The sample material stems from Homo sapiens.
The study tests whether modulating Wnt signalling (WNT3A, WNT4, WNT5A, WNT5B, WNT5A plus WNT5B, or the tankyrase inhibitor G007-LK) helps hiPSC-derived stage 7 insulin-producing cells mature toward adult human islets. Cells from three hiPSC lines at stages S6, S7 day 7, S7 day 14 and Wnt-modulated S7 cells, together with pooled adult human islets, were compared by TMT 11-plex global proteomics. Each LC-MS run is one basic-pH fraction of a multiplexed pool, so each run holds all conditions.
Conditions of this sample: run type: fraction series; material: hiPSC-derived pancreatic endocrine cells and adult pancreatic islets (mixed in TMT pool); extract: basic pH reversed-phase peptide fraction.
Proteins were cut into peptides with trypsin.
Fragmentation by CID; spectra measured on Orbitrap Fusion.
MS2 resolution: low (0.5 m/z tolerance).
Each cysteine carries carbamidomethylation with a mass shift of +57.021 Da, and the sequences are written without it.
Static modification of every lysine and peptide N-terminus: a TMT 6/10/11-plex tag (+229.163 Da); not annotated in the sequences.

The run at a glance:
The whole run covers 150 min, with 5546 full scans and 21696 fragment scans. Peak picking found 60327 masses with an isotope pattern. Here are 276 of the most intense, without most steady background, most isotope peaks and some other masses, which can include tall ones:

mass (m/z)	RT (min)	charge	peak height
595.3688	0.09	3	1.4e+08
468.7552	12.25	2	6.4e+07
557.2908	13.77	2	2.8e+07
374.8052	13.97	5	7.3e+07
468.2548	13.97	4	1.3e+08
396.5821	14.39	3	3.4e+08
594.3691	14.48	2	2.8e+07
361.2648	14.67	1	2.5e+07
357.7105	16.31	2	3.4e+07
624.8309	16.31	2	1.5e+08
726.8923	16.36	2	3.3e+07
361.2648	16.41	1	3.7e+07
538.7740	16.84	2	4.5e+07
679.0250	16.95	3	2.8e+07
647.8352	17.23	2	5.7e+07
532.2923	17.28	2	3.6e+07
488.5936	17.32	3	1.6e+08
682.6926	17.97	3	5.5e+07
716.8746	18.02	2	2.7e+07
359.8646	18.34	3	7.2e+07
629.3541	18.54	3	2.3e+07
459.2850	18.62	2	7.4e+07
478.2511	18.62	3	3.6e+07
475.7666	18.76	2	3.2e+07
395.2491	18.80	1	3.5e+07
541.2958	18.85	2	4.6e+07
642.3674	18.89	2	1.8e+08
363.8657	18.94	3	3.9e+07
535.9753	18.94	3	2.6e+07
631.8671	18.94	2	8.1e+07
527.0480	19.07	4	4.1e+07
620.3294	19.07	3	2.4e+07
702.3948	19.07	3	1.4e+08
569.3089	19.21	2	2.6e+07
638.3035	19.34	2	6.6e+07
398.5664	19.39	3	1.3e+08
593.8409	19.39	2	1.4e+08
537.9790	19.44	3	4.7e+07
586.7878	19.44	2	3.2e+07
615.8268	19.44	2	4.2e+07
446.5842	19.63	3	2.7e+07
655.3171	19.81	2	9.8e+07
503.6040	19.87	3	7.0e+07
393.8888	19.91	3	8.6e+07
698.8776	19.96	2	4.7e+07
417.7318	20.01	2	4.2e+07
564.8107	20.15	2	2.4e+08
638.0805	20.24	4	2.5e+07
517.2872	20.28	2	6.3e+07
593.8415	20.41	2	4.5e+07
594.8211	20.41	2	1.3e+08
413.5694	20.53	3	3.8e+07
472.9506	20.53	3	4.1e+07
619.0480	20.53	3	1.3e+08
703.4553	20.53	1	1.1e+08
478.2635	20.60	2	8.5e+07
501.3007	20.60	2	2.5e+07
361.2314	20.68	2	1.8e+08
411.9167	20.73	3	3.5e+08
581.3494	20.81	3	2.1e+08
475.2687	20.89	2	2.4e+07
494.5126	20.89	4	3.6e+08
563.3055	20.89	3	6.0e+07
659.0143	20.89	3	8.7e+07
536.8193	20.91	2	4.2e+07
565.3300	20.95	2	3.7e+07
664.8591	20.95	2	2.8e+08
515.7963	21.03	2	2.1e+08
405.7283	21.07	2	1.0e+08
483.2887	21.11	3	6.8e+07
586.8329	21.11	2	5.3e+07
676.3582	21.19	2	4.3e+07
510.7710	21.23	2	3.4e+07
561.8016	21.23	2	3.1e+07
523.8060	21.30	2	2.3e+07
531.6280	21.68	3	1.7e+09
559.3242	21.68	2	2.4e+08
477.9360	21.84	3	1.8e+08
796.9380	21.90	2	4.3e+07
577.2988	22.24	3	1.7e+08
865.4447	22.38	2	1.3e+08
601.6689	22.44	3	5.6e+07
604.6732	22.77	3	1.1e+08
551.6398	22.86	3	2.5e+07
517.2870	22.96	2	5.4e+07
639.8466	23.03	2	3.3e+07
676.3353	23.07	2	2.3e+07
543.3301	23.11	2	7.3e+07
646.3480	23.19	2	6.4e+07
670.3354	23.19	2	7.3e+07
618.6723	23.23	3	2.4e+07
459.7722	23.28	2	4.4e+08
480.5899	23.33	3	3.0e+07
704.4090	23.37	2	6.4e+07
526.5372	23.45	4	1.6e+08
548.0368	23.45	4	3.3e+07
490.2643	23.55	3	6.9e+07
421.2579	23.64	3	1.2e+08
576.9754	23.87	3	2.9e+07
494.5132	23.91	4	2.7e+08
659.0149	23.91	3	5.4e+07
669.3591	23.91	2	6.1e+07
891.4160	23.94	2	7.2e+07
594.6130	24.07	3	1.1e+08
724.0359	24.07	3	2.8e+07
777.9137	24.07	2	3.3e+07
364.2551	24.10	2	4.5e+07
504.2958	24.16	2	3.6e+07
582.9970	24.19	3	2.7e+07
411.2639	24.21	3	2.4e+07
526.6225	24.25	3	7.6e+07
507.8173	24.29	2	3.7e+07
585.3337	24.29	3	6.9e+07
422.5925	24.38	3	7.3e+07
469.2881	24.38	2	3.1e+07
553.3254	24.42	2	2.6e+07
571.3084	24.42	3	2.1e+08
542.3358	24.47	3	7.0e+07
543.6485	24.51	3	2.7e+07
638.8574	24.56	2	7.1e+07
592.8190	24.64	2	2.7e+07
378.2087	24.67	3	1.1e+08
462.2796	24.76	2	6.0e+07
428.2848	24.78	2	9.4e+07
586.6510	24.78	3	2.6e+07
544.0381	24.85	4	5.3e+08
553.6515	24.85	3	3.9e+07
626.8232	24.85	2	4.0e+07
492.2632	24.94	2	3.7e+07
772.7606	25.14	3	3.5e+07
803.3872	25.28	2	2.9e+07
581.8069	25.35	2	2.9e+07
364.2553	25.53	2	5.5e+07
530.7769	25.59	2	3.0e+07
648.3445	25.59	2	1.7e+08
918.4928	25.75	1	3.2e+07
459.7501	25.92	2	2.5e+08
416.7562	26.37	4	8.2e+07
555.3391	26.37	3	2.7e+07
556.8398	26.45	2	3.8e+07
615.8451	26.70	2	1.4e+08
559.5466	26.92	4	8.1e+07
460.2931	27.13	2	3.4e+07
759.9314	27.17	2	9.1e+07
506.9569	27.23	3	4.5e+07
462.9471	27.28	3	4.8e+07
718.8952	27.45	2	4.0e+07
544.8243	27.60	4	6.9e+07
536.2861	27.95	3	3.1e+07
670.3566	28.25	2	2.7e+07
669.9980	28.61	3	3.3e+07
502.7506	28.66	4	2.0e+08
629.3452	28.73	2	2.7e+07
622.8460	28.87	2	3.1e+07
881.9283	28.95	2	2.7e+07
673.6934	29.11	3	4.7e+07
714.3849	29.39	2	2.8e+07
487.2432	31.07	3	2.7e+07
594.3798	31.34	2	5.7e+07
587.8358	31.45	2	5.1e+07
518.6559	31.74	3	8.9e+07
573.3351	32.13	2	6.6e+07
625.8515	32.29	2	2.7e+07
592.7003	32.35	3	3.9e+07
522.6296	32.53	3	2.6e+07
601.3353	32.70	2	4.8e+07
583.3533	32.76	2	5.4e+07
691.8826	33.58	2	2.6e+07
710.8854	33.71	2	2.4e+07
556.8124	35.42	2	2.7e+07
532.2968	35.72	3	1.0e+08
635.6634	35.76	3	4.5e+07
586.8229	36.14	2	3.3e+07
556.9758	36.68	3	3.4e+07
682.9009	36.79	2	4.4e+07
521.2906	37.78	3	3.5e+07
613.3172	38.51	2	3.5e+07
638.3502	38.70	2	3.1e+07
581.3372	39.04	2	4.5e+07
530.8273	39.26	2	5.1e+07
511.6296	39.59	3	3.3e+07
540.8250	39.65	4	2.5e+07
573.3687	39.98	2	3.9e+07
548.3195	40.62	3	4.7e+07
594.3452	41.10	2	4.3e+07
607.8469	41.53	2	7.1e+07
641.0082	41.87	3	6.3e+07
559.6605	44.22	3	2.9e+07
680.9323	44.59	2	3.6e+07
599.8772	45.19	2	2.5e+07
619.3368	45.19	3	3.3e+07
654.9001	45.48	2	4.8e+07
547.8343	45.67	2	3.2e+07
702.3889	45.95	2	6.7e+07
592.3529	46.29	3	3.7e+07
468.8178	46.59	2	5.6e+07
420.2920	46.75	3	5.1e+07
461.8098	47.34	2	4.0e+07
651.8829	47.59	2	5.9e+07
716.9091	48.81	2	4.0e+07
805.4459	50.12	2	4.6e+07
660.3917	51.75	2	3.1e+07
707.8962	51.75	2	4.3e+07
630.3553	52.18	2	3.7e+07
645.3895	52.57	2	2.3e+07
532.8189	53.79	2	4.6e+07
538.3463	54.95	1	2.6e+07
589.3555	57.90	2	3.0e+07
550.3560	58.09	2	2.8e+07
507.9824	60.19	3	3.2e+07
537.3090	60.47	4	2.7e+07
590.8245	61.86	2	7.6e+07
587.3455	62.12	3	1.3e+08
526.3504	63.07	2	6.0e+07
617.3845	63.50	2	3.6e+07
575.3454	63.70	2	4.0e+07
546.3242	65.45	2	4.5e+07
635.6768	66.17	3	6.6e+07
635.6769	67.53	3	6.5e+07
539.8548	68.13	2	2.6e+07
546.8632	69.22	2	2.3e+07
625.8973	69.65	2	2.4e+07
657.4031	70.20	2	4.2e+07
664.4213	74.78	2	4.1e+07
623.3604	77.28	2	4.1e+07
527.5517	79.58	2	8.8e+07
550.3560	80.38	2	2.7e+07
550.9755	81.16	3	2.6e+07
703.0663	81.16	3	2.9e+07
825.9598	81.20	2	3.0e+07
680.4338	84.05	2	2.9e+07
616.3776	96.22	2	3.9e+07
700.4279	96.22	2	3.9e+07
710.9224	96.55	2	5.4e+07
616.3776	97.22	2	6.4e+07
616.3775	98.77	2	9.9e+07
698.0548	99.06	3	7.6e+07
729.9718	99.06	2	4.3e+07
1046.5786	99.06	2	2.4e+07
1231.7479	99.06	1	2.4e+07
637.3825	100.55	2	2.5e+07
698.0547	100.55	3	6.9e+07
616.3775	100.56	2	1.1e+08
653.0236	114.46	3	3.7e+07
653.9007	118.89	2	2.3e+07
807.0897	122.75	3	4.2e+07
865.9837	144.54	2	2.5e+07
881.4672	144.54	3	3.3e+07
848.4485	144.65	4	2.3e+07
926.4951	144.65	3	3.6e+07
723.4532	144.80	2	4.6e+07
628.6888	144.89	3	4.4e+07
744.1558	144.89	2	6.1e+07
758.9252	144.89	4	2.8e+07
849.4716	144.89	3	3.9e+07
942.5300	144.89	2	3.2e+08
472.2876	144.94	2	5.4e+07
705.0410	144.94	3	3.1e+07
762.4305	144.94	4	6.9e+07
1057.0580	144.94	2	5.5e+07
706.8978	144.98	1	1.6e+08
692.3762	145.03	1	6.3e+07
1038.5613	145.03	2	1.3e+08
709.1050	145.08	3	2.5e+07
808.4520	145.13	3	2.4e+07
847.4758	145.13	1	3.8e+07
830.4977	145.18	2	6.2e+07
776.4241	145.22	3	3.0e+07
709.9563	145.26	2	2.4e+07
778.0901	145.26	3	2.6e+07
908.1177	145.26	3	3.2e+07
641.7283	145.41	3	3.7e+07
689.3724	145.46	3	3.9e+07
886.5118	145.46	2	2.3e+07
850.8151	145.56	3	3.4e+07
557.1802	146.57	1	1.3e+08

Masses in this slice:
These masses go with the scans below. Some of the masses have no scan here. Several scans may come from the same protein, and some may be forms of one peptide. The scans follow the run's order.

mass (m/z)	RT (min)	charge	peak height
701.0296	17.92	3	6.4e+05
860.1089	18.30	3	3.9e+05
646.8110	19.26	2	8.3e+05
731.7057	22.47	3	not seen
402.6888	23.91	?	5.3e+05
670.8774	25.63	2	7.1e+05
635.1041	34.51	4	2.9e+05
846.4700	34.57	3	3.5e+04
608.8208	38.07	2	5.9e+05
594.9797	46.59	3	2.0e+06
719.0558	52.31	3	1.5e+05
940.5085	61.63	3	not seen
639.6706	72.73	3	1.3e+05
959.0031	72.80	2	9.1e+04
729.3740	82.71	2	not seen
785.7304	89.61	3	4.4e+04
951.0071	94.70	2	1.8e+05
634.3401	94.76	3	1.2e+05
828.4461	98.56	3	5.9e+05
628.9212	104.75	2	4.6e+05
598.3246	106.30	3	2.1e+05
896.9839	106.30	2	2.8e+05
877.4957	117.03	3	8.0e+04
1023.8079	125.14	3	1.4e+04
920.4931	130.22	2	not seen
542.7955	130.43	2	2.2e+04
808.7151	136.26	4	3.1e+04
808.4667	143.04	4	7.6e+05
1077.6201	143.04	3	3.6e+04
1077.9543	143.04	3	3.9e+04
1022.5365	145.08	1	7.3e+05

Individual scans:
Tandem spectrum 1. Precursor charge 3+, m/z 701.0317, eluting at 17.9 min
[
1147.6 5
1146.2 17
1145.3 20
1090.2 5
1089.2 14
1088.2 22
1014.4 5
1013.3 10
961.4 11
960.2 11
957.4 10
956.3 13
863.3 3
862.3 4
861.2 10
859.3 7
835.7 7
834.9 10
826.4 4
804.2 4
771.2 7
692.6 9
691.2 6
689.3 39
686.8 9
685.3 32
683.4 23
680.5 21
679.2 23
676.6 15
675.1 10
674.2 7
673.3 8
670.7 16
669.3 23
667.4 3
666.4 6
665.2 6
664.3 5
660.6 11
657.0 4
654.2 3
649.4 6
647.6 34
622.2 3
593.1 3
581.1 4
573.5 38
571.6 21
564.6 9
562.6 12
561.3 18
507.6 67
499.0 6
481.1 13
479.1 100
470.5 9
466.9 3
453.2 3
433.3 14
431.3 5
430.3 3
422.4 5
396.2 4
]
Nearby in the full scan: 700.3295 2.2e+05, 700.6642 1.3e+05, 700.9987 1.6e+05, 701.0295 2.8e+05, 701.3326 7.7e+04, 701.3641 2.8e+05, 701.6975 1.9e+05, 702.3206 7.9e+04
Ions assigned: y3 +QGK (561.3) | y4 +Q (689.3) | y7 +PP[Oxidation]G (956.3) | y7^2 (479.1) | y8 +G (1013.3) | y8^2 (507.6) | y9^2 +Q (571.6) | b5 (675.1) | b6 +E (804.2) | b7 +G (861.2) | b8 +V (960.2) | b8^2 (481.1) | b9 +Q (1088.2) | b10 +G (1145.3) | b10^2 (573.5) | b15^2 (834.9) | b5-18 (657.0) | b12-18^2 (669.3) | b7 iso1 (862.3) | y8 iso1 (1014.4) | b9 iso1 (1089.2) | b10 iso1 (1146.2)
Matches:
* GPM[Oxidation]GSEGVQGPP[Oxidation]GQQGK: weak
* GP[Oxidation]MGSEGVQGPP[Oxidation]GQQGK: very weak
The site of the modification is ambiguous.
From: Collagen alpha-6(IV) chain (COL4A6, Q14031), if the peptide is right

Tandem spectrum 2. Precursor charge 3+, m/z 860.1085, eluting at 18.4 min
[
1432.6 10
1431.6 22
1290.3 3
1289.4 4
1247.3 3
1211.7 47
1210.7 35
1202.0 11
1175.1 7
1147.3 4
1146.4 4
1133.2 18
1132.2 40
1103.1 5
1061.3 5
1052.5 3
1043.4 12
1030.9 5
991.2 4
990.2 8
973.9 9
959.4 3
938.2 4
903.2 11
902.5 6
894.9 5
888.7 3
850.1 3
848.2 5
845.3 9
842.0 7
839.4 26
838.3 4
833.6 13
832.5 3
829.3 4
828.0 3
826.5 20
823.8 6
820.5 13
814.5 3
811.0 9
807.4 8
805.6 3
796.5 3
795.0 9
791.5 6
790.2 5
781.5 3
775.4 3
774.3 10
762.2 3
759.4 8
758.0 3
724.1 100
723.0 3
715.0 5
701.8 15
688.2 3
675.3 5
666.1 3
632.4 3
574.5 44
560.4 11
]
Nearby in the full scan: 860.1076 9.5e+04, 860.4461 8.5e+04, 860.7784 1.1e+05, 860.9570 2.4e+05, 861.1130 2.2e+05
Ions assigned: y8 (774.3) | y9 +E (903.2) | y10 +S (990.2) | y11 +A (1061.3) | y12 +A (1132.2) | y13 +D (1247.3) | y15 +PS (1431.6) | y16^2 +K (894.9) | y20^2 (1030.9) | y22^2 +SG (1103.1) | y23^2 +S (1146.4) | b8 (790.2) | b9^2 +K (574.5) | b12^2 +PSD (724.1) | b13^2 +A (759.4) | b14^2 +A (795.0) | b15^2 +S (838.3) | b18^2 +EAA (973.9) | b19^3 +R (701.8) | b23^3 (820.5) | y8 iso1 (775.4) | y10 iso1 (991.2) | y12 iso1 (1133.2) | y15 iso1 (1432.6)
Matches:
* GSSGGSGAKPSDAASEAARPATST: very strong
From: Eukaryotic translation initiation factor 4 gamma 1 (EIF4G1, Q04637)

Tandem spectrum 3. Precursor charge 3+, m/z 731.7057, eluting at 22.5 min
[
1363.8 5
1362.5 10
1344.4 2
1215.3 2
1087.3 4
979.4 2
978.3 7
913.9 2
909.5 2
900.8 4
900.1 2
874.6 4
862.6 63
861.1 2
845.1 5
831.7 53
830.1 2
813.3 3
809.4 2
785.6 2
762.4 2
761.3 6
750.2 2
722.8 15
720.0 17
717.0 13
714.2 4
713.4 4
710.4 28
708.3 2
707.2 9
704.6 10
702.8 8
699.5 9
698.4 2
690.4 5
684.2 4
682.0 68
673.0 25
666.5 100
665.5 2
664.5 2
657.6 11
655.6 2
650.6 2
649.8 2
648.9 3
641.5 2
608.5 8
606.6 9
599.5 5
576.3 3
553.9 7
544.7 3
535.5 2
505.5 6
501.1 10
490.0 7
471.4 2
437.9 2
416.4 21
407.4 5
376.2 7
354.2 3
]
Ions assigned: y1 +K (376.2) | y2 +E (505.5) | y3 +T (606.6) | y5 +PQ (831.7) | y5^2 (416.4) | y6^2 +M[Oxidation] (490.0) | y7^2 +Q (553.9) | y9^2 +PQ (666.5) | y10^2 +T (717.0) | y12^2 +NA (809.4) | b3 +CSV (576.3) | b4 +N (690.4) | b5 +A (761.3) | b6 +T (862.6) | b9^2 +PQQ (608.5) | b10 +M[Oxidation] (1362.5) | b10^2 (682.0) | b13^2 +PQT (845.1) | b14^2 +E (909.5) | y9-18^2 (657.6) | b9-18^2 (599.5) | b10-18^2 (673.0) | b5 iso1 (762.4)
Matches:
* CSVNATPQQM[Oxidation]PQTEK: very strong
From: Presequence protease, mitochondrial (PITRM1, Q5JRX3)

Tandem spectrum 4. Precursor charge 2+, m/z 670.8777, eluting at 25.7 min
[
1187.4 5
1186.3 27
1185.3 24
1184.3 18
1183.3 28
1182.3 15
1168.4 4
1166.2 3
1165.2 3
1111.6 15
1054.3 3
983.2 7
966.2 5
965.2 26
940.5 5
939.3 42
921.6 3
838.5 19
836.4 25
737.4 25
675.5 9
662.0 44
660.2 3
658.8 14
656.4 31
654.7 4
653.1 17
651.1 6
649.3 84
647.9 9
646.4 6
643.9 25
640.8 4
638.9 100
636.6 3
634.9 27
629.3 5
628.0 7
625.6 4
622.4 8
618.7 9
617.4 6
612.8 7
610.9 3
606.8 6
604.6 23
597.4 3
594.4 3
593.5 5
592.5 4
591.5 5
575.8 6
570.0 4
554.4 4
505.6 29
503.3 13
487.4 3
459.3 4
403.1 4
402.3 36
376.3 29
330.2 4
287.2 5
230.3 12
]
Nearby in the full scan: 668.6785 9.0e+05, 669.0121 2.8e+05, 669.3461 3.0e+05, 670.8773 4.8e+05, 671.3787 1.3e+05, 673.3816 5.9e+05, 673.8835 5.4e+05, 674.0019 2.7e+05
Ions assigned: y1 +K (376.3) | y2 +E (505.6) | y3 +V (604.6) | y4 +A (675.5) | y5 +Y (838.5) | y6 +T (939.3) | b1 +G (287.2) | b2 +D (402.3) | b3 +T (503.3) | b5 +YA (737.4) | b6 +V (836.4) | y2-18 (487.4) | y6-18 (921.6) | prec-18^2 (662.0) | b2 iso1 (403.1)
Matches:
* GDTYAVEK: very strong
From: Protein KHNYN (KHNYN, O15037)

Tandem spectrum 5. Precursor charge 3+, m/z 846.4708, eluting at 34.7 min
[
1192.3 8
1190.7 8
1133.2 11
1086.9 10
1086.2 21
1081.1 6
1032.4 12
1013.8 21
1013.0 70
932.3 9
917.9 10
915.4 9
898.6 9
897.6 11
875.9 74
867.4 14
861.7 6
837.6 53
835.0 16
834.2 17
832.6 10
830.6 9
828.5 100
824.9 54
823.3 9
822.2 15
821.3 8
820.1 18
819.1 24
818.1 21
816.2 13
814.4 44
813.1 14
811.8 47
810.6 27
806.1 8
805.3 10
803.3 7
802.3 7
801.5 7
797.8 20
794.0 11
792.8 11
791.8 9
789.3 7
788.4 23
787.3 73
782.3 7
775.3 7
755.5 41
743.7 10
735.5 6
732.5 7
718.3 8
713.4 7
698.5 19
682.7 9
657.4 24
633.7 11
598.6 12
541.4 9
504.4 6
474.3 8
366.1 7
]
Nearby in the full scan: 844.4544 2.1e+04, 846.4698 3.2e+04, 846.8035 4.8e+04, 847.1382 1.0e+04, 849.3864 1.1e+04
Ions assigned: y2 +QK (504.4) | y5 +PGE (787.3) | y6 +Q (915.4) | y12^2 (797.8) | b2 +ED (474.3) | b5^2 +KIH (541.4) | b6^2 +N (598.6) | b8^2 +AE (698.5) | b9^2 +N (755.5) | b10^2 +I (811.8) | b11^2 +Q (875.9) | y15-18^2 (1081.1) | b3-17 (814.4) | y5 iso1 (788.4)
Matches:
* EDKIHNAENIQPGEQK: very strong
From: Eukaryotic translation initiation factor 4 gamma 1 (EIF4G1, Q04637)

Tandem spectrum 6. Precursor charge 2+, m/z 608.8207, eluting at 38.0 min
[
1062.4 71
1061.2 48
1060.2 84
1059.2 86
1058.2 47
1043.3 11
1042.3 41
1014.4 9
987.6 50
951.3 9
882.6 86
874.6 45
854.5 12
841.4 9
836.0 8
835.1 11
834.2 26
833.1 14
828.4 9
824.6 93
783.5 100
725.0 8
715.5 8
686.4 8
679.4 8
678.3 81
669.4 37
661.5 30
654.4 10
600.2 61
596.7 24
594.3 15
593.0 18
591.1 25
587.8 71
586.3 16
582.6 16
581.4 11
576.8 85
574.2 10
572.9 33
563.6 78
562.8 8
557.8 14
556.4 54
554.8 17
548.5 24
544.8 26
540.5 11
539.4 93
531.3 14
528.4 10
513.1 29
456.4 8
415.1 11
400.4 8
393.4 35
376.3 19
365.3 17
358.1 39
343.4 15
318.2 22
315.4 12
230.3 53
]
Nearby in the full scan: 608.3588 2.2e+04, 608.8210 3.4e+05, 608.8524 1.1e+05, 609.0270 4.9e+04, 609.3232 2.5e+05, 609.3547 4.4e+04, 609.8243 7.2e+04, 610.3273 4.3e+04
Ions assigned: y4 (548.5) | y5 +I (661.5) | y6 +Y (824.6) | b1 +Y (393.4) | b2 +Y (556.4) | b3 +I (669.4) | b4 +N (783.5) | b5 +V (882.6) | y2-17 (318.2) | y4-17 (531.3) | a1 (365.3) | a2 (528.4) | prec-18^2 (600.2)
Matches:
* YYINVCR: very strong
From: Cation-independent mannose-6-phosphate receptor (IGF2R, P11717)

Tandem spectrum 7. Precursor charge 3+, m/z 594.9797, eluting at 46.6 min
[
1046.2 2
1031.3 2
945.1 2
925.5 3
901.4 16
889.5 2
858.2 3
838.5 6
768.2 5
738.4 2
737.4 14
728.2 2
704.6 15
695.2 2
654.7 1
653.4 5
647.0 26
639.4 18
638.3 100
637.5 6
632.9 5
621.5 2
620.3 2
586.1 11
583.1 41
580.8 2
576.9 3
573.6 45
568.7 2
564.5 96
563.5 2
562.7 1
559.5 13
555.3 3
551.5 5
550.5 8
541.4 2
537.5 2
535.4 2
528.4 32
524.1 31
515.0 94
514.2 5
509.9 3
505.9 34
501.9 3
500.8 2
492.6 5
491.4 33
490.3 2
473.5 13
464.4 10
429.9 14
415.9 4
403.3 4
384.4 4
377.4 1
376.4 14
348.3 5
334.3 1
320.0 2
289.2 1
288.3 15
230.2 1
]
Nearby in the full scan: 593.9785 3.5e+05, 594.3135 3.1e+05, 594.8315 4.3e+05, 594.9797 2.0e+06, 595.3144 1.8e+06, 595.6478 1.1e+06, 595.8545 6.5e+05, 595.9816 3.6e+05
Ions assigned: y1 +K (376.4) | y2 +D (491.4) | y3 +F (638.3) | y4 +V (737.4) | y5 +T (838.5) | y6 +S (925.5) | b2 +PH (464.4) | b4^2 +AC (348.3) | b5^2 +Y (429.9) | b6^2 +S (473.5) | b7^2 +T (524.1) | b8^2 +V (573.6) | b9^2 +F (647.0) | b10^2 +D (704.6) | b7-18^2 (515.0) | b8-18^2 (564.5) | y1 iso1 (377.4) | y2 iso1 (492.6) | y3 iso1 (639.4) | y4 iso1 (738.4)
Matches:
* PHACYSTVFDK: very strong
From: Albumin (ALB, P02769, Bos taurus), a common contaminant

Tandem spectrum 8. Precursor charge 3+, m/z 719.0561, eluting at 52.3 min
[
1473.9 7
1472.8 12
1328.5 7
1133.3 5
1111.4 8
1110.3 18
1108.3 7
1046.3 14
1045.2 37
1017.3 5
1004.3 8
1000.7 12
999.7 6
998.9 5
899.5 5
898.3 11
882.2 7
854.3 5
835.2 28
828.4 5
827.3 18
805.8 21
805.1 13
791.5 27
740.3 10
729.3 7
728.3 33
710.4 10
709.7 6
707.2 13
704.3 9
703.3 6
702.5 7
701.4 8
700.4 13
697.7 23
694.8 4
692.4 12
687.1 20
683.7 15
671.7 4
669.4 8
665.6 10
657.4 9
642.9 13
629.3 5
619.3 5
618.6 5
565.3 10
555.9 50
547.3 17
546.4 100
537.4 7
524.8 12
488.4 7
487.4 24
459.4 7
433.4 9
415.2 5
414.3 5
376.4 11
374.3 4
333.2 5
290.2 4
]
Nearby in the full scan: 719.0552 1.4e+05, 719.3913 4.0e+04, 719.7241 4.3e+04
Ions assigned: y1 +K (376.4) | y2 +G (433.4) | y3 +P[Oxidation] (546.4) | y5 +GH (740.3) | y6 +S (827.3) | y9^2 +P[Oxidation]GI (555.9) | y15^2 (835.2) | b2 +SG (374.3) | b3 +L (487.4) | b5 +P[Oxidation]G (657.4) | b6 +A (728.3) | b8 +P[Oxidation]G (898.3) | b9 +F (1045.2) | b12 +P[Oxidation]GI (1328.5) | b14 +SG (1472.8) | b15^2 +H (805.8) | y2-18 (415.2) | b6-18 (710.4) | a3 (459.4) | a6 (700.4) | b3 iso1 (488.4) | y3 iso1 (547.3) | b6 iso1 (729.3) | y6 iso1 (828.4) | b8 iso1 (899.5) | b9 iso1 (1046.3) | b14 iso1 (1473.9)
Matches:
* SGLP[Oxidation]GAP[Oxidation]GFP[Oxidation]GISGHP[Oxidation]GK: moderate
From: Collagen alpha-6(IV) chain (COL4A6, Q14031), if the peptide is right

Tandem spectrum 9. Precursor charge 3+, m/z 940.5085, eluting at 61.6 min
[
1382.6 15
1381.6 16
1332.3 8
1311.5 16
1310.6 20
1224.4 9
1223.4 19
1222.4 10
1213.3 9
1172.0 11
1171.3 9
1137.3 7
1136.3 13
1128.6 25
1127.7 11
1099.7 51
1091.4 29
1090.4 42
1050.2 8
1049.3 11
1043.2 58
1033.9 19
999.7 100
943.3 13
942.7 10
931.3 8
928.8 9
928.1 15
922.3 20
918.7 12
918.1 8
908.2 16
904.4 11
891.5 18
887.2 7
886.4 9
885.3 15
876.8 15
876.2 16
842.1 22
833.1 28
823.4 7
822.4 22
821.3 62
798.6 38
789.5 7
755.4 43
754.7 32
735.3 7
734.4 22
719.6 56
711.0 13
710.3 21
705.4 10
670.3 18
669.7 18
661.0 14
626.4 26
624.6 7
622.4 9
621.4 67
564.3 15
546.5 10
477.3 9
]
Ions assigned: y2 +TK (477.3) | y3 +S (564.3) | y4 +G (621.4) | y5 +L (734.4) | y6 +S (821.3) | y10 (1223.4) | y11 +S (1310.6) | y12 +A (1381.6) | b7^2 (546.5) | b9^2 +CS (669.7) | b10^2 +V (719.6) | b11^2 +A (755.4) | b12^2 +S (798.6) | b13^2 +S (842.1) | b14^2 +S (885.3) | b15^2 +D (943.3) | b16^2 +I (999.7) | b17^2 +S (1043.2) | b18^2 +L (1099.7) | b21^2 +GST (1222.4) | b12-18^2 (789.5) | b17-18^2 (1033.9) | b18-18^2 (1090.4) | b8^2 or b2-18 (626.4) | y4 iso1 (622.4) | y5 iso1 (735.3) | y6 iso1 (822.4) | y10 iso1 (1224.4) | y11 iso1 (1311.5) | y12 iso1 (1382.6)
Matches:
* KGSSSSVCSVASSSDISLGSTK as its M+1 isotope: strong
From: E3 ubiquitin-protein ligase HECTD1 (HECTD1, Q9ULT8)

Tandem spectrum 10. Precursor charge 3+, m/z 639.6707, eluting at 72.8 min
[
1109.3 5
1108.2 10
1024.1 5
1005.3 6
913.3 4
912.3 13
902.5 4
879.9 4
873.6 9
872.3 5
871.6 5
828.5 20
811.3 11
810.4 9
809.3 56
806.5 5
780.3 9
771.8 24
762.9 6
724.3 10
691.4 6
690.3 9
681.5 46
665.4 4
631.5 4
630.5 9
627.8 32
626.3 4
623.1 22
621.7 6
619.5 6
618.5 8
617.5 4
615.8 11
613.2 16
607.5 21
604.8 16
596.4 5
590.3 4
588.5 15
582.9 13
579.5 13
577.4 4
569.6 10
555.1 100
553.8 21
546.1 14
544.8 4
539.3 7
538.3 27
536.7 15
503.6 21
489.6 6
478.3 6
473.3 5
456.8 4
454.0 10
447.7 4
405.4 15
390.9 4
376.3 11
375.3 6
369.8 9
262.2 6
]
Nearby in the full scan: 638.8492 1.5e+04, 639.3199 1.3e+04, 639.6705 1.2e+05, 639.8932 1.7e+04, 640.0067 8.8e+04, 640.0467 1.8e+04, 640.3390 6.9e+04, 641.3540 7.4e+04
Ions assigned: y2 +SR (262.2) | y3 +L (375.3) | y4 +Y (538.3) | y6 +SV (724.3) | y7 +S (811.3) | y8 +T (912.3) | y8^2 (456.8) | y10^2 +PV (555.1) | y11^2 +A (590.3) | b2 +TM[Oxidation] (478.3) | b5 +YPA (809.3) | b7 +PV (1005.3) | b7^2 (503.6) | b8^2 +T (553.8) | b11^2 +SSV (690.3) | b12^2 +Y (771.8) | b13^2 +L (828.5) | b3-18 (623.1) | b8-18^2 (544.8) | b11-18^2 (681.5) | b12-18^2 (762.9) | a3 (613.2) | y4 iso1 (539.3) | b5 iso1 (810.4) | y8 iso1 (913.3)
Matches:
* TM[Oxidation]YPAPVTSSVYLSR: very strong
From: Elongator complex protein 1 (ELP1, O95163)

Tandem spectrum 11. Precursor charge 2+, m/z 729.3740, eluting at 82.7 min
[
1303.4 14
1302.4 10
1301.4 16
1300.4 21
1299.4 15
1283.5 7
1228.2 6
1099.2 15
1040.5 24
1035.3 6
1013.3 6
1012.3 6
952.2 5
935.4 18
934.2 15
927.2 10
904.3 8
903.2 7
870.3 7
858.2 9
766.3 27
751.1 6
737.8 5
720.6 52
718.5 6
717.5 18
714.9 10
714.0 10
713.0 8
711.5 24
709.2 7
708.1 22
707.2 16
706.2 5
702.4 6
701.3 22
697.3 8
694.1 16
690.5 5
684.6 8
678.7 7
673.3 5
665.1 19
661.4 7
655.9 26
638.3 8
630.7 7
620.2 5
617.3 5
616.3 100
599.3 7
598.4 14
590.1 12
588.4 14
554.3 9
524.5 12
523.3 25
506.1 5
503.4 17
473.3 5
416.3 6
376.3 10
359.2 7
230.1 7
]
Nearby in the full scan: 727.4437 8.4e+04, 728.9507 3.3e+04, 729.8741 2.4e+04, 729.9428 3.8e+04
Ions assigned: y5 (588.4) | y6^2 +Y (376.3) | y8 +NS (952.2) | y9 +F (1099.2) | b1 +E (359.2) | b2 +F (506.1) | b3 +N (620.2) | b4 +S (707.2) | b5 +Y (870.3) | b6 +G (927.2) | b7 +L (1040.5) | b9 +WG (1283.5) | y8-17 (935.4) | prec-18^2 (720.6)
Matches:
* EFNSYGLWGR: very strong
From: Solute carrier family 25 member 53 (SLC25A53, Q5H9E4)

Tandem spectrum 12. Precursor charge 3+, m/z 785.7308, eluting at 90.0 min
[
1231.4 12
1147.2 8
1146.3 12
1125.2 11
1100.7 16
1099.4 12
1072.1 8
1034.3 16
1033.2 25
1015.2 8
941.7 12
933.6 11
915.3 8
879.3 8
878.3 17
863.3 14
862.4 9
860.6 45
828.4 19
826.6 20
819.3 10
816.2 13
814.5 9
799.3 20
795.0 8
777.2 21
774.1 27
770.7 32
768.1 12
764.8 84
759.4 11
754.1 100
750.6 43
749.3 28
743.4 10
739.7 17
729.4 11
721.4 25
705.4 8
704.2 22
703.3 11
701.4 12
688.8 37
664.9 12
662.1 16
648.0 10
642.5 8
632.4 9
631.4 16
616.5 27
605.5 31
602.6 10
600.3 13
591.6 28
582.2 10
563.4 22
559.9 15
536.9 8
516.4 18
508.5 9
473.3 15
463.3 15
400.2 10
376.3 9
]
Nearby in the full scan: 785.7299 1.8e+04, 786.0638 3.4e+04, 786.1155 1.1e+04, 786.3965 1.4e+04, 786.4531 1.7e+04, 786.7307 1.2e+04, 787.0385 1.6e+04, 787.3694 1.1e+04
Ions assigned: y6 (704.2) | y7 +D (819.3) | y9 +TI (1033.2) | y11^2 +HL (642.5) | y13^2 +HG (739.7) | b5 (749.3) | b6 +E (878.3) | b7 +H (1015.2) | b8^2 +G (536.9) | b9^2 +H (605.5) | b13^2 (826.6) | b15^2 +TE (941.7) | y8-17 (915.3) | y14-18^2 (795.0) | b10^2 or y12-18^2 (662.1) | y6 iso1 (705.4) | b6 iso1 (879.3) | y9 iso1 (1034.3)
Matches:
* FSGIDEHGHLTIDTELEGR: very strong
From: Nidogen-1 (NID1, P14543)

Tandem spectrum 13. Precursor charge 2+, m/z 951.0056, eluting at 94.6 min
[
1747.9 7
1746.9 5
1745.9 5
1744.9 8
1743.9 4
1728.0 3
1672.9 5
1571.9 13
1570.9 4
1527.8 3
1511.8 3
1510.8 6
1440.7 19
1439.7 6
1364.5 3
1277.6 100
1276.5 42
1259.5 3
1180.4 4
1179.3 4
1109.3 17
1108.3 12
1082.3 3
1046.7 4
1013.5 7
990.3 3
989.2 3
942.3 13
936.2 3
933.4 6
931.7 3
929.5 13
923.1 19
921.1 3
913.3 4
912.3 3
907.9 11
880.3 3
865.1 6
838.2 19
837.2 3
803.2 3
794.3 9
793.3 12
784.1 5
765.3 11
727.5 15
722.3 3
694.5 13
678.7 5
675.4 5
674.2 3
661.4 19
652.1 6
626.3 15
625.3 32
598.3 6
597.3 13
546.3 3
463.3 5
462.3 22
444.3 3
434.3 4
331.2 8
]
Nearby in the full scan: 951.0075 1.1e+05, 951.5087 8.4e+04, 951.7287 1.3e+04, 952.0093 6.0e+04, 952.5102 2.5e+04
Compared with scan 10, this peptide measures about 15.99 Da lighter. Shared peaks include scan 10's y8. Moved by the same mass: that scan's b2 to 462.3, b5 to 793.3.
Ions assigned: y8 (912.3) | y10 +PV (1108.3) | y12 +PA (1276.5) | y13 +Y (1439.7) | y14 +M (1570.9) | b1 +T (331.2) | b2 +M (462.3) | b3 +Y (625.3) | b4 +P (722.3) | b5 +A (793.3) | y12-17 (1259.5) | b2-18 (444.3) | a2 (434.3) | a3 (597.3) | a4 (694.5) | a5 (765.3) | b2 iso1 (463.3) | b3 iso1 (626.3)
Matches:
* TMYPAPVTSSVYLSR: strong
From: Elongator complex protein 1 (ELP1, O95163)

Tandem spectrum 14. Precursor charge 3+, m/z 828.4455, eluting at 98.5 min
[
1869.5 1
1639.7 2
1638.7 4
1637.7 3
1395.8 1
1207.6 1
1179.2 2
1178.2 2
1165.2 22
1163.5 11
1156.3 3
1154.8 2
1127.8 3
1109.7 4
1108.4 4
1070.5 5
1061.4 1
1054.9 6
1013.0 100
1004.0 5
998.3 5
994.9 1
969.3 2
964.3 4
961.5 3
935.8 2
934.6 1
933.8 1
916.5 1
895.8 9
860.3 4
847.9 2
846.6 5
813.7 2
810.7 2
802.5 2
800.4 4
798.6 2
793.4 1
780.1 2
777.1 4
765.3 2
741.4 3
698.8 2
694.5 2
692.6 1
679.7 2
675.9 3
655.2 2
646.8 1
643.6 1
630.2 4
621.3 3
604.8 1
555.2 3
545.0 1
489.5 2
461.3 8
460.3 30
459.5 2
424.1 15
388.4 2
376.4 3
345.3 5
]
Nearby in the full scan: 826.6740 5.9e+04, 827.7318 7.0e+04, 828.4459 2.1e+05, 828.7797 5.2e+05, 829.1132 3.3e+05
Ions assigned: y1 +K (376.4) | y2 +L (489.5) | y3 +K (846.6) | y3^2 (424.1) | y5^2 +FD (555.2) | y8^2 +STV (698.8) | y9^2 +Y (780.1) | y10^2 +C (860.3) | y11^2 +A (895.8) | y12^2 +H (964.3) | y13^2 +P (1013.0) | b1 +D (345.3) | b2 +D (460.3) | b4 +PH (694.5) | b5 +A (765.3) | b12 (1637.7) | b13^2 +K (998.3) | b14^2 +L (1054.9) | b2 iso1 (461.3) | b12 iso1 (1638.7)
Matches:
* DDPHACYSTVFDKLK: very strong
From: Albumin (ALB, P02769, Bos taurus), a common contaminant

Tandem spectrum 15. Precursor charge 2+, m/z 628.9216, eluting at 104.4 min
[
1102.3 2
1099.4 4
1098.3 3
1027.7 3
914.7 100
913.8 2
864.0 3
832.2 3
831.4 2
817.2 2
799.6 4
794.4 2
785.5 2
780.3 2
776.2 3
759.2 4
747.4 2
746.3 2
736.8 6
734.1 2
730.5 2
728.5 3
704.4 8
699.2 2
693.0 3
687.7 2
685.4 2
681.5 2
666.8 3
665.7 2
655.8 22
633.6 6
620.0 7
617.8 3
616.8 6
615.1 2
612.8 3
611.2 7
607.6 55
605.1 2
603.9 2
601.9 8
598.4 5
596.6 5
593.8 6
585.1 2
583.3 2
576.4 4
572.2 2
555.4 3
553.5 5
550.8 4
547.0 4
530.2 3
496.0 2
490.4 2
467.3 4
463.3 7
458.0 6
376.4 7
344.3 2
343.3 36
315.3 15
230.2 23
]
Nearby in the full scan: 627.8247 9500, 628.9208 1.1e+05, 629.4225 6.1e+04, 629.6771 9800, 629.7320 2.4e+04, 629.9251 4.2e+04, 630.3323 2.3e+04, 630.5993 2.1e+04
Ions assigned: y1 +K (376.4) | y2 +S (463.3) | y3 +L (576.4) | y7 (914.7) | b1 +I (343.3) | b3 +PL (553.5) | b5 +AG (681.5) | y6-18 (799.6) | a1 (315.3)
Matches:
* IPLAGLSK: very strong
From: Rap1 GTPase-activating protein 2 (RAP1GAP2, Q684P5)

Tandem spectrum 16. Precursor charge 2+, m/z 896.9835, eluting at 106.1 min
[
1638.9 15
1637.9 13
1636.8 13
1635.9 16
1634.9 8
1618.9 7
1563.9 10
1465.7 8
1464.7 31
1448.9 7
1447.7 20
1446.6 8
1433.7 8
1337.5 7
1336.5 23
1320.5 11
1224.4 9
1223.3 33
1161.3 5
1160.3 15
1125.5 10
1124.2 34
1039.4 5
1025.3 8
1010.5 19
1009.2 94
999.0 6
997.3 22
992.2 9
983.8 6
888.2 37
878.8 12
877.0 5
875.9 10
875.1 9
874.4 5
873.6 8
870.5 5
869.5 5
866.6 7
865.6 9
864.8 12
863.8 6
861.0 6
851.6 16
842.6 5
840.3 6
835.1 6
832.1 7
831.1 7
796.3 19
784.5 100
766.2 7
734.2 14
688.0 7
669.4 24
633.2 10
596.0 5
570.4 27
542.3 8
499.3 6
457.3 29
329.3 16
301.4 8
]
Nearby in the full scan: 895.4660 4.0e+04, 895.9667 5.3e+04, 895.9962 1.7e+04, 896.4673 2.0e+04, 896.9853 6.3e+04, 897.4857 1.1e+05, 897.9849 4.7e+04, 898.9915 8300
Ions assigned: y5 (633.2) | y6 +Y (796.3) | y8 +NV (1009.2) | y9 +D (1124.2) | y10 +V (1223.3) | y11 +L (1336.5) | y12 +Q (1464.7) | b1 +V (329.3) | b2 +Q (457.3) | b3 +L (570.4) | b4 +V (669.4) | b5 +D (784.5) | b7 +NV (997.3) | b9 +YC (1320.5) | b10 +I (1433.7) | b12 +GQ (1618.9) | y8-17 (992.2) | y12-18 (1446.6) | y12-17 (1447.7) | b5-18 (766.2) | a3 (542.3) | prec-18^2 (888.2) | y10 iso1 (1224.4) | y11 iso1 (1337.5) | y12-17 iso1 (1448.9) | y12 iso1 (1465.7)
Matches:
* VQLVDNVYCIGQR: very strong
From: Cytoplasmic protein NCK2 (NCK2, O43639)

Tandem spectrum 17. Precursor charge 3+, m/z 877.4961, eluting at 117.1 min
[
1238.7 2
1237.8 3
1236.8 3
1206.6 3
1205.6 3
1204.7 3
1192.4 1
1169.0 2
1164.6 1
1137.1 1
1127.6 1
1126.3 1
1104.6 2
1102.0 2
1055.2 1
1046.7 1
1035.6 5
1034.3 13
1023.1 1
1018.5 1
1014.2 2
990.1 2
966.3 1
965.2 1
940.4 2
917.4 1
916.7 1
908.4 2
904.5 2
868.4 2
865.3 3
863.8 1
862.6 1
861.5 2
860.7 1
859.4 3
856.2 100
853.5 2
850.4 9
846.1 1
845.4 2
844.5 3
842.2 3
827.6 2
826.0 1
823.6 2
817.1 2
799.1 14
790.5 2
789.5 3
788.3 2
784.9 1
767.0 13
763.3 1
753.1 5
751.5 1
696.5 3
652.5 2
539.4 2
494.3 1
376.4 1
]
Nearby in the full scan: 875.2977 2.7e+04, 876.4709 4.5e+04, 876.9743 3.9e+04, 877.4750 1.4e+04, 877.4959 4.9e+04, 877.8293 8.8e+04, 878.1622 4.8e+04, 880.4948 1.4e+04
Ions assigned: y7 (1034.3) | y8^2 +K (696.5) | y9^2 +L (753.1) | b9^2 (799.1)
Matches:
* EYM[Oxidation]ESLQLKPGEVIYK: very strong
From: Palmitoyltransferase ZDHHC7 (ZDHHC7, Q9NXF8)

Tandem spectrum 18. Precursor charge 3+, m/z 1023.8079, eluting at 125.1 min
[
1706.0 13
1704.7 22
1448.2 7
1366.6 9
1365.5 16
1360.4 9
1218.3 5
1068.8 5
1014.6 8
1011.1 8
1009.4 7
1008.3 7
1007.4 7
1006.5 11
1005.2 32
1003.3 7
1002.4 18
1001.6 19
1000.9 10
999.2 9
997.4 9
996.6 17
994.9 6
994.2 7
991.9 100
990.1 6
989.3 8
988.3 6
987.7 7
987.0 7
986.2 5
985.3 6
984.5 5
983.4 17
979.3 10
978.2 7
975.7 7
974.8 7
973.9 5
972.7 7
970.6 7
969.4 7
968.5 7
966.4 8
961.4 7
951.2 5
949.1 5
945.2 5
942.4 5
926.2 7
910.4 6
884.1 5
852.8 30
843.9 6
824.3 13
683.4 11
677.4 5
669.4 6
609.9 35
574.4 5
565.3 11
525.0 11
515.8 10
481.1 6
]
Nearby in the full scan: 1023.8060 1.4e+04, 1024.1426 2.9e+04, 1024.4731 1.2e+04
Ions assigned: y11 (1360.4) | y14 +PSC (1704.7) | y14^2 (852.8) | y15^2 +F (926.2) | y17^2 +VA (1011.1) | b4 (677.4) | b5 +F (824.3) | b6 +H (961.4) | b6^2 (481.1) | b7^2 +S (525.0) | b8^2 +V (574.4) | b9 +A (1218.3) | b9^2 (609.9) | b10 +F (1365.5) | b10^2 (683.4) | b14^2 (884.1) | b17^2 +PCL (1068.8) | b23^2 (1448.2) | y14-18^2 (843.9) | b7-18^2 (515.8) | b10 iso1 (1366.6)
Matches:
* TFQAFHSVAFPSCGPCLEQQDEER: strong
From: ATP-dependent DNA helicase Q4 (RECQL4, O94761)

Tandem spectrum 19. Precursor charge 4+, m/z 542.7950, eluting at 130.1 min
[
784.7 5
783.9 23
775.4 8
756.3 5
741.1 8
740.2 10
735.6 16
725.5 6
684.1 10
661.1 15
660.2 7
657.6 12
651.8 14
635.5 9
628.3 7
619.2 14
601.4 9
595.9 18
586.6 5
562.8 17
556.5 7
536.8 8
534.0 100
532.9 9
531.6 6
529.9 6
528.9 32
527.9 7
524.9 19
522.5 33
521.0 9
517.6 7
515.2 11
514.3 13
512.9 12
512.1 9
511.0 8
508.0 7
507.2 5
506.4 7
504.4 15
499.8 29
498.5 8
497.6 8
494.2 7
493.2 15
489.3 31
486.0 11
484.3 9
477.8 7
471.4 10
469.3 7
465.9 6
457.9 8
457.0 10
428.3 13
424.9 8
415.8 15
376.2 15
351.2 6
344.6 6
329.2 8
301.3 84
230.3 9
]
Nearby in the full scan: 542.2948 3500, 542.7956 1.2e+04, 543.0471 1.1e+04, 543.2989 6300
Ions assigned: y1 +K (376.2) | y2 +Q (504.4) | y3 +P (601.4) | y3^2 (301.3) | y7^2 (522.5) | y8^2 +F (595.9) | b7^2 (489.3) | b8^2 +F (562.8) | b10^2 +LE (684.1) | b12^2 +LS (783.9)
Matches:
* DVSSTEEFLELSPQK as its M+1 isotope: very strong
From: Gigaxonin (GAN, Q9H2C0)

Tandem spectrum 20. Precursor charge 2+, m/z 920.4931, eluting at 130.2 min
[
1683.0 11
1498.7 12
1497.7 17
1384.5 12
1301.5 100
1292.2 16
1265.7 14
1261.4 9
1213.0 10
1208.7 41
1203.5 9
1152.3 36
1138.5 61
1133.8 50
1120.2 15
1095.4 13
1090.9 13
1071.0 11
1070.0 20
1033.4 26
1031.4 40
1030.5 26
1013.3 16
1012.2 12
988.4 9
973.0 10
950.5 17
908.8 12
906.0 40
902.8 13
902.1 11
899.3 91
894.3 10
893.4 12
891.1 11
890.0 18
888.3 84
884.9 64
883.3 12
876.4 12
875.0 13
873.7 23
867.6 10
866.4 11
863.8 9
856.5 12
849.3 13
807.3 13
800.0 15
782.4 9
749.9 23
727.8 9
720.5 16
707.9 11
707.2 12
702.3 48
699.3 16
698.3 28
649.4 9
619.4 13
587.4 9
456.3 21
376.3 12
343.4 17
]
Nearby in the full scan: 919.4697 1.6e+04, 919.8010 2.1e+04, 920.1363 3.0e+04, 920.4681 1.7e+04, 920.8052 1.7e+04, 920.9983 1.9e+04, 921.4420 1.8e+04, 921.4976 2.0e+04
Ions assigned: y1 +K (376.3) | y3 +CI (649.4) | y4 +A (720.5) | y5 +E (849.3) | y6 +T (950.5) | y8 +GM (1138.5) | y10 +MD (1384.5) | y11 +I (1497.7) | b1 +L (343.4) | b2 +I (456.3) | b3 +M (587.4) | b4 +D (702.3) | y11 iso1 (1498.7)
Matches:
* LIMDGMTEACIK: very strong
From: Brefeldin A-inhibited guanine nucleotide-exchange protein 3 (ARFGEF3, Q5TH69)

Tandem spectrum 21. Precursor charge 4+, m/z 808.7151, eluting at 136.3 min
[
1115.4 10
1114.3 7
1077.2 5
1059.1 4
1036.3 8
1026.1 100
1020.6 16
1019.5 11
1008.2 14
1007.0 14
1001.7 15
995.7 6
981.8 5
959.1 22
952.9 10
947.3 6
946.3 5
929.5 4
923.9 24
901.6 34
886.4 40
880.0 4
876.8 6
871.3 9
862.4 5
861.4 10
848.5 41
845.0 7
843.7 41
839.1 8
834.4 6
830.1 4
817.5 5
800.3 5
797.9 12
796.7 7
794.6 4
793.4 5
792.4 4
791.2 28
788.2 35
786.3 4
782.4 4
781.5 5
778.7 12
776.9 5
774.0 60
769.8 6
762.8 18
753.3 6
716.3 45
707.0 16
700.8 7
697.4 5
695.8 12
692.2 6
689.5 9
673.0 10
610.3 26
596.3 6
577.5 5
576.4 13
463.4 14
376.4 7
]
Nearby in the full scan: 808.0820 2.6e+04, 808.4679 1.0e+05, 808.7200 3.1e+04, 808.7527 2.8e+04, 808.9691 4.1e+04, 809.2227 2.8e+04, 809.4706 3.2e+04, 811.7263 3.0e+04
Ions assigned: y1 +K (376.4) | y2 +S (463.4) | y3 +L (576.4) | y4 +L (689.5) | y5 +Q (817.5) | y11^2 (843.7) | y14^2 +PDD (1007.0) | y15^3 +K (791.2) | b6^2 (610.3) | b9^2 +PDD (774.0) | b12^3 +LKT (707.0) | b16^3 (848.5) | b17^3 +L (886.4) | b8^2 or b4-17 (716.3) | y3 iso1 (577.5)
Matches:
* Q[Deamidated]STWEKPDDLKTPAEQLLSK: weak
* QSTWEKPDDLKTPAEQLLSK as its M+1 isotope: very weak
From: Pre-mRNA-processing factor 40 homolog A (PRPF40A, O75400)

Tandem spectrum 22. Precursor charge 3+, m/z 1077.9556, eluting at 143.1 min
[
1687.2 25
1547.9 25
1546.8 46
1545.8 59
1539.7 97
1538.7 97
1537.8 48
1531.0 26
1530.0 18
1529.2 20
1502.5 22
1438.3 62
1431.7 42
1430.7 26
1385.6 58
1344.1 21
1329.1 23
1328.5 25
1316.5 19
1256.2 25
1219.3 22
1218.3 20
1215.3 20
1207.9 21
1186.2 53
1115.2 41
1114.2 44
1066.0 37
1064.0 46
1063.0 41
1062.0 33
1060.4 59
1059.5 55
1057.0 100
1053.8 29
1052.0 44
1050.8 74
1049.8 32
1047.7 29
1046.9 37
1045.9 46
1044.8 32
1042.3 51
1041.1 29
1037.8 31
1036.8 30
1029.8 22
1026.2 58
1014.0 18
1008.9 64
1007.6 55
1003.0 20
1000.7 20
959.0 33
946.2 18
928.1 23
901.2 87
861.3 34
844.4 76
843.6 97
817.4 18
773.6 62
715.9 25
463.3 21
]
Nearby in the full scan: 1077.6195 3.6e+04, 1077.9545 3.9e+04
Ions assigned: y2 +SK (463.3) | y5 +QLL (817.4) | y11^2 (843.6) | y12^2 +D (901.2) | y15^2 +KPD (1186.2) | b5 (861.3) | b8 +KPD (1430.7) | b8^2 (715.9) | b9 +D (1545.8) | b9^2 (773.6) | b11^2 +LK (1008.9) | b12^2 +T (1059.5) | b15^2 +PAE (1207.9) | b17^2 +QL (1328.5) | y7-17 (1000.7) | y13^2 or y19^3 (959.0) | b9 iso1 (1546.8)
Matches:
* QSTWEKPDDLKTPAEQLLSK as its M+1 isotope: very strong
From: Pre-mRNA-processing factor 40 homolog A (PRPF40A, O75400)

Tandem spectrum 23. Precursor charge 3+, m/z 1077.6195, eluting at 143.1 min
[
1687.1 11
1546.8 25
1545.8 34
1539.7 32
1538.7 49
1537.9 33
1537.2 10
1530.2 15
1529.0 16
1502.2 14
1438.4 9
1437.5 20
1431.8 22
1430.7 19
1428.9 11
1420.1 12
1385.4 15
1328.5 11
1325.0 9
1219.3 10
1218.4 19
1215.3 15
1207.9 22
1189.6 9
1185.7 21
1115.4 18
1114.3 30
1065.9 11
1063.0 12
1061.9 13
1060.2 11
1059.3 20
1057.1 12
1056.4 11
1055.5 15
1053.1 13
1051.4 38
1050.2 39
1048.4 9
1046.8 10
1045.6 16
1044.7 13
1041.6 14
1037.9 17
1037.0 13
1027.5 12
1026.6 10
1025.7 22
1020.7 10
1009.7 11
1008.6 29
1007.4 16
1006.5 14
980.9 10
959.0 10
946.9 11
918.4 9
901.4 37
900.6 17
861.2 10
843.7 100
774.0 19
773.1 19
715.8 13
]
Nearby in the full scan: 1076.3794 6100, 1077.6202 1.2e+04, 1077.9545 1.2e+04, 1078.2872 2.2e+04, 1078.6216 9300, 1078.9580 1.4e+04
Ions assigned: y8 (1114.3) | y11^2 +LKT (843.7) | y12^2 +D (901.4) | y14^2 +PD (1007.4) | y15^2 +K (1185.7) | y19^2 (1437.5) | b5 (861.2) | b6 +K (1218.4) | b8 +PD (1430.7) | b8^2 (715.8) | b9 +D (1545.8) | b11^2 +LK (1008.6) | b15^2 (1207.9) | b17^2 +QL (1328.5) | b12-18^2 (1050.2) | y8 iso1 (1115.4) | b6 iso1 (1219.3) | b9 iso1 (1546.8)
Matches:
* QSTWEKPDDLKTPAEQLLSK: very strong
From: Pre-mRNA-processing factor 40 homolog A (PRPF40A, O75400)

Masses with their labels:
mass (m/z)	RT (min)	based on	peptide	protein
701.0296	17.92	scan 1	GPM[Oxidation]GSEGVQGPP[Oxidation]GQQGK (uncertain)	COL4A6, if the peptide is right
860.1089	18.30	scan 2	GSSGGSGAKPSDAASEAARPATST	EIF4G1
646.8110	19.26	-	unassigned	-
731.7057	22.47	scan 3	CSVNATPQQM[Oxidation]PQTEK	PITRM1
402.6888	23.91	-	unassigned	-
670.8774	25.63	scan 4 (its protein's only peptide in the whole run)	GDTYAVEK	KHNYN (rests on one peptide)
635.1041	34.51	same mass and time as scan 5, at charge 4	EDKIHNAENIQPGEQK	EIF4G1
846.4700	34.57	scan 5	EDKIHNAENIQPGEQK	EIF4G1
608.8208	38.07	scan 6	YYINVCR	IGF2R
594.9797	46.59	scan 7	PHACYSTVFDK	ALB of Bos taurus, a contaminant
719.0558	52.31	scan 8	SGLP[Oxidation]GAP[Oxidation]GFP[Oxidation]GISGHP[Oxidation]GK (uncertain)	COL4A6, if the peptide is right
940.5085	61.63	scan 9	KGSSSSVCSVASSSDISLGSTK as its M+1 isotope	HECTD1
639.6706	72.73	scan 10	TM[Oxidation]YPAPVTSSVYLSR	ELP1
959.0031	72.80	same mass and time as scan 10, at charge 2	TM[Oxidation]YPAPVTSSVYLSR	ELP1
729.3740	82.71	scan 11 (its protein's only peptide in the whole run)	EFNSYGLWGR	SLC25A53 (rests on one peptide)
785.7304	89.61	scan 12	FSGIDEHGHLTIDTELEGR	NID1
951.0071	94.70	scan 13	TMYPAPVTSSVYLSR	ELP1
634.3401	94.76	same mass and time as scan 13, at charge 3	TMYPAPVTSSVYLSR	ELP1
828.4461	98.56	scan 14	DDPHACYSTVFDKLK	ALB of Bos taurus, a contaminant
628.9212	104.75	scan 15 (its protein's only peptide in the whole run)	IPLAGLSK	RAP1GAP2 (rests on one peptide)
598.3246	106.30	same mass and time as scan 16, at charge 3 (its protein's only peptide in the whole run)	VQLVDNVYCIGQR	NCK2 (rests on one peptide)
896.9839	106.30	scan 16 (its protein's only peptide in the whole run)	VQLVDNVYCIGQR	NCK2 (rests on one peptide)
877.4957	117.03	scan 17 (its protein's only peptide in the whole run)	EYM[Oxidation]ESLQLKPGEVIYK	ZDHHC7 (rests on one peptide)
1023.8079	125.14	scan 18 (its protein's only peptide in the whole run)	TFQAFHSVAFPSCGPCLEQQDEER	RECQL4 (rests on one peptide)
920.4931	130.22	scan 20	LIMDGMTEACIK	ARFGEF3
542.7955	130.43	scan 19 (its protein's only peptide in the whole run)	DVSSTEEFLELSPQK as its M+1 isotope	GAN (rests on one peptide)
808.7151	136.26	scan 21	Q[Deamidated]STWEKPDDLKTPAEQLLSK (modification uncertain)	PRPF40A
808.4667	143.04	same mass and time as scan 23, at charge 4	QSTWEKPDDLKTPAEQLLSK	PRPF40A
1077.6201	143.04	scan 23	QSTWEKPDDLKTPAEQLLSK	PRPF40A
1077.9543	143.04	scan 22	QSTWEKPDDLKTPAEQLLSK as its M+1 isotope	PRPF40A
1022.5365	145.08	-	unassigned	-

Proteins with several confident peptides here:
- Scans 2 and 5: 2 peptides of Eukaryotic translation initiation factor 4 gamma 1 (EIF4G1, Q04637). These scans cover residues 578-593 and 1096-1119 of its 1599 residues.
- Scans 7 and 14: 2 peptides of Albumin (ALB, P02769, Bos taurus), a common contaminant. These scans cover residues 387-401 of its 607 residues.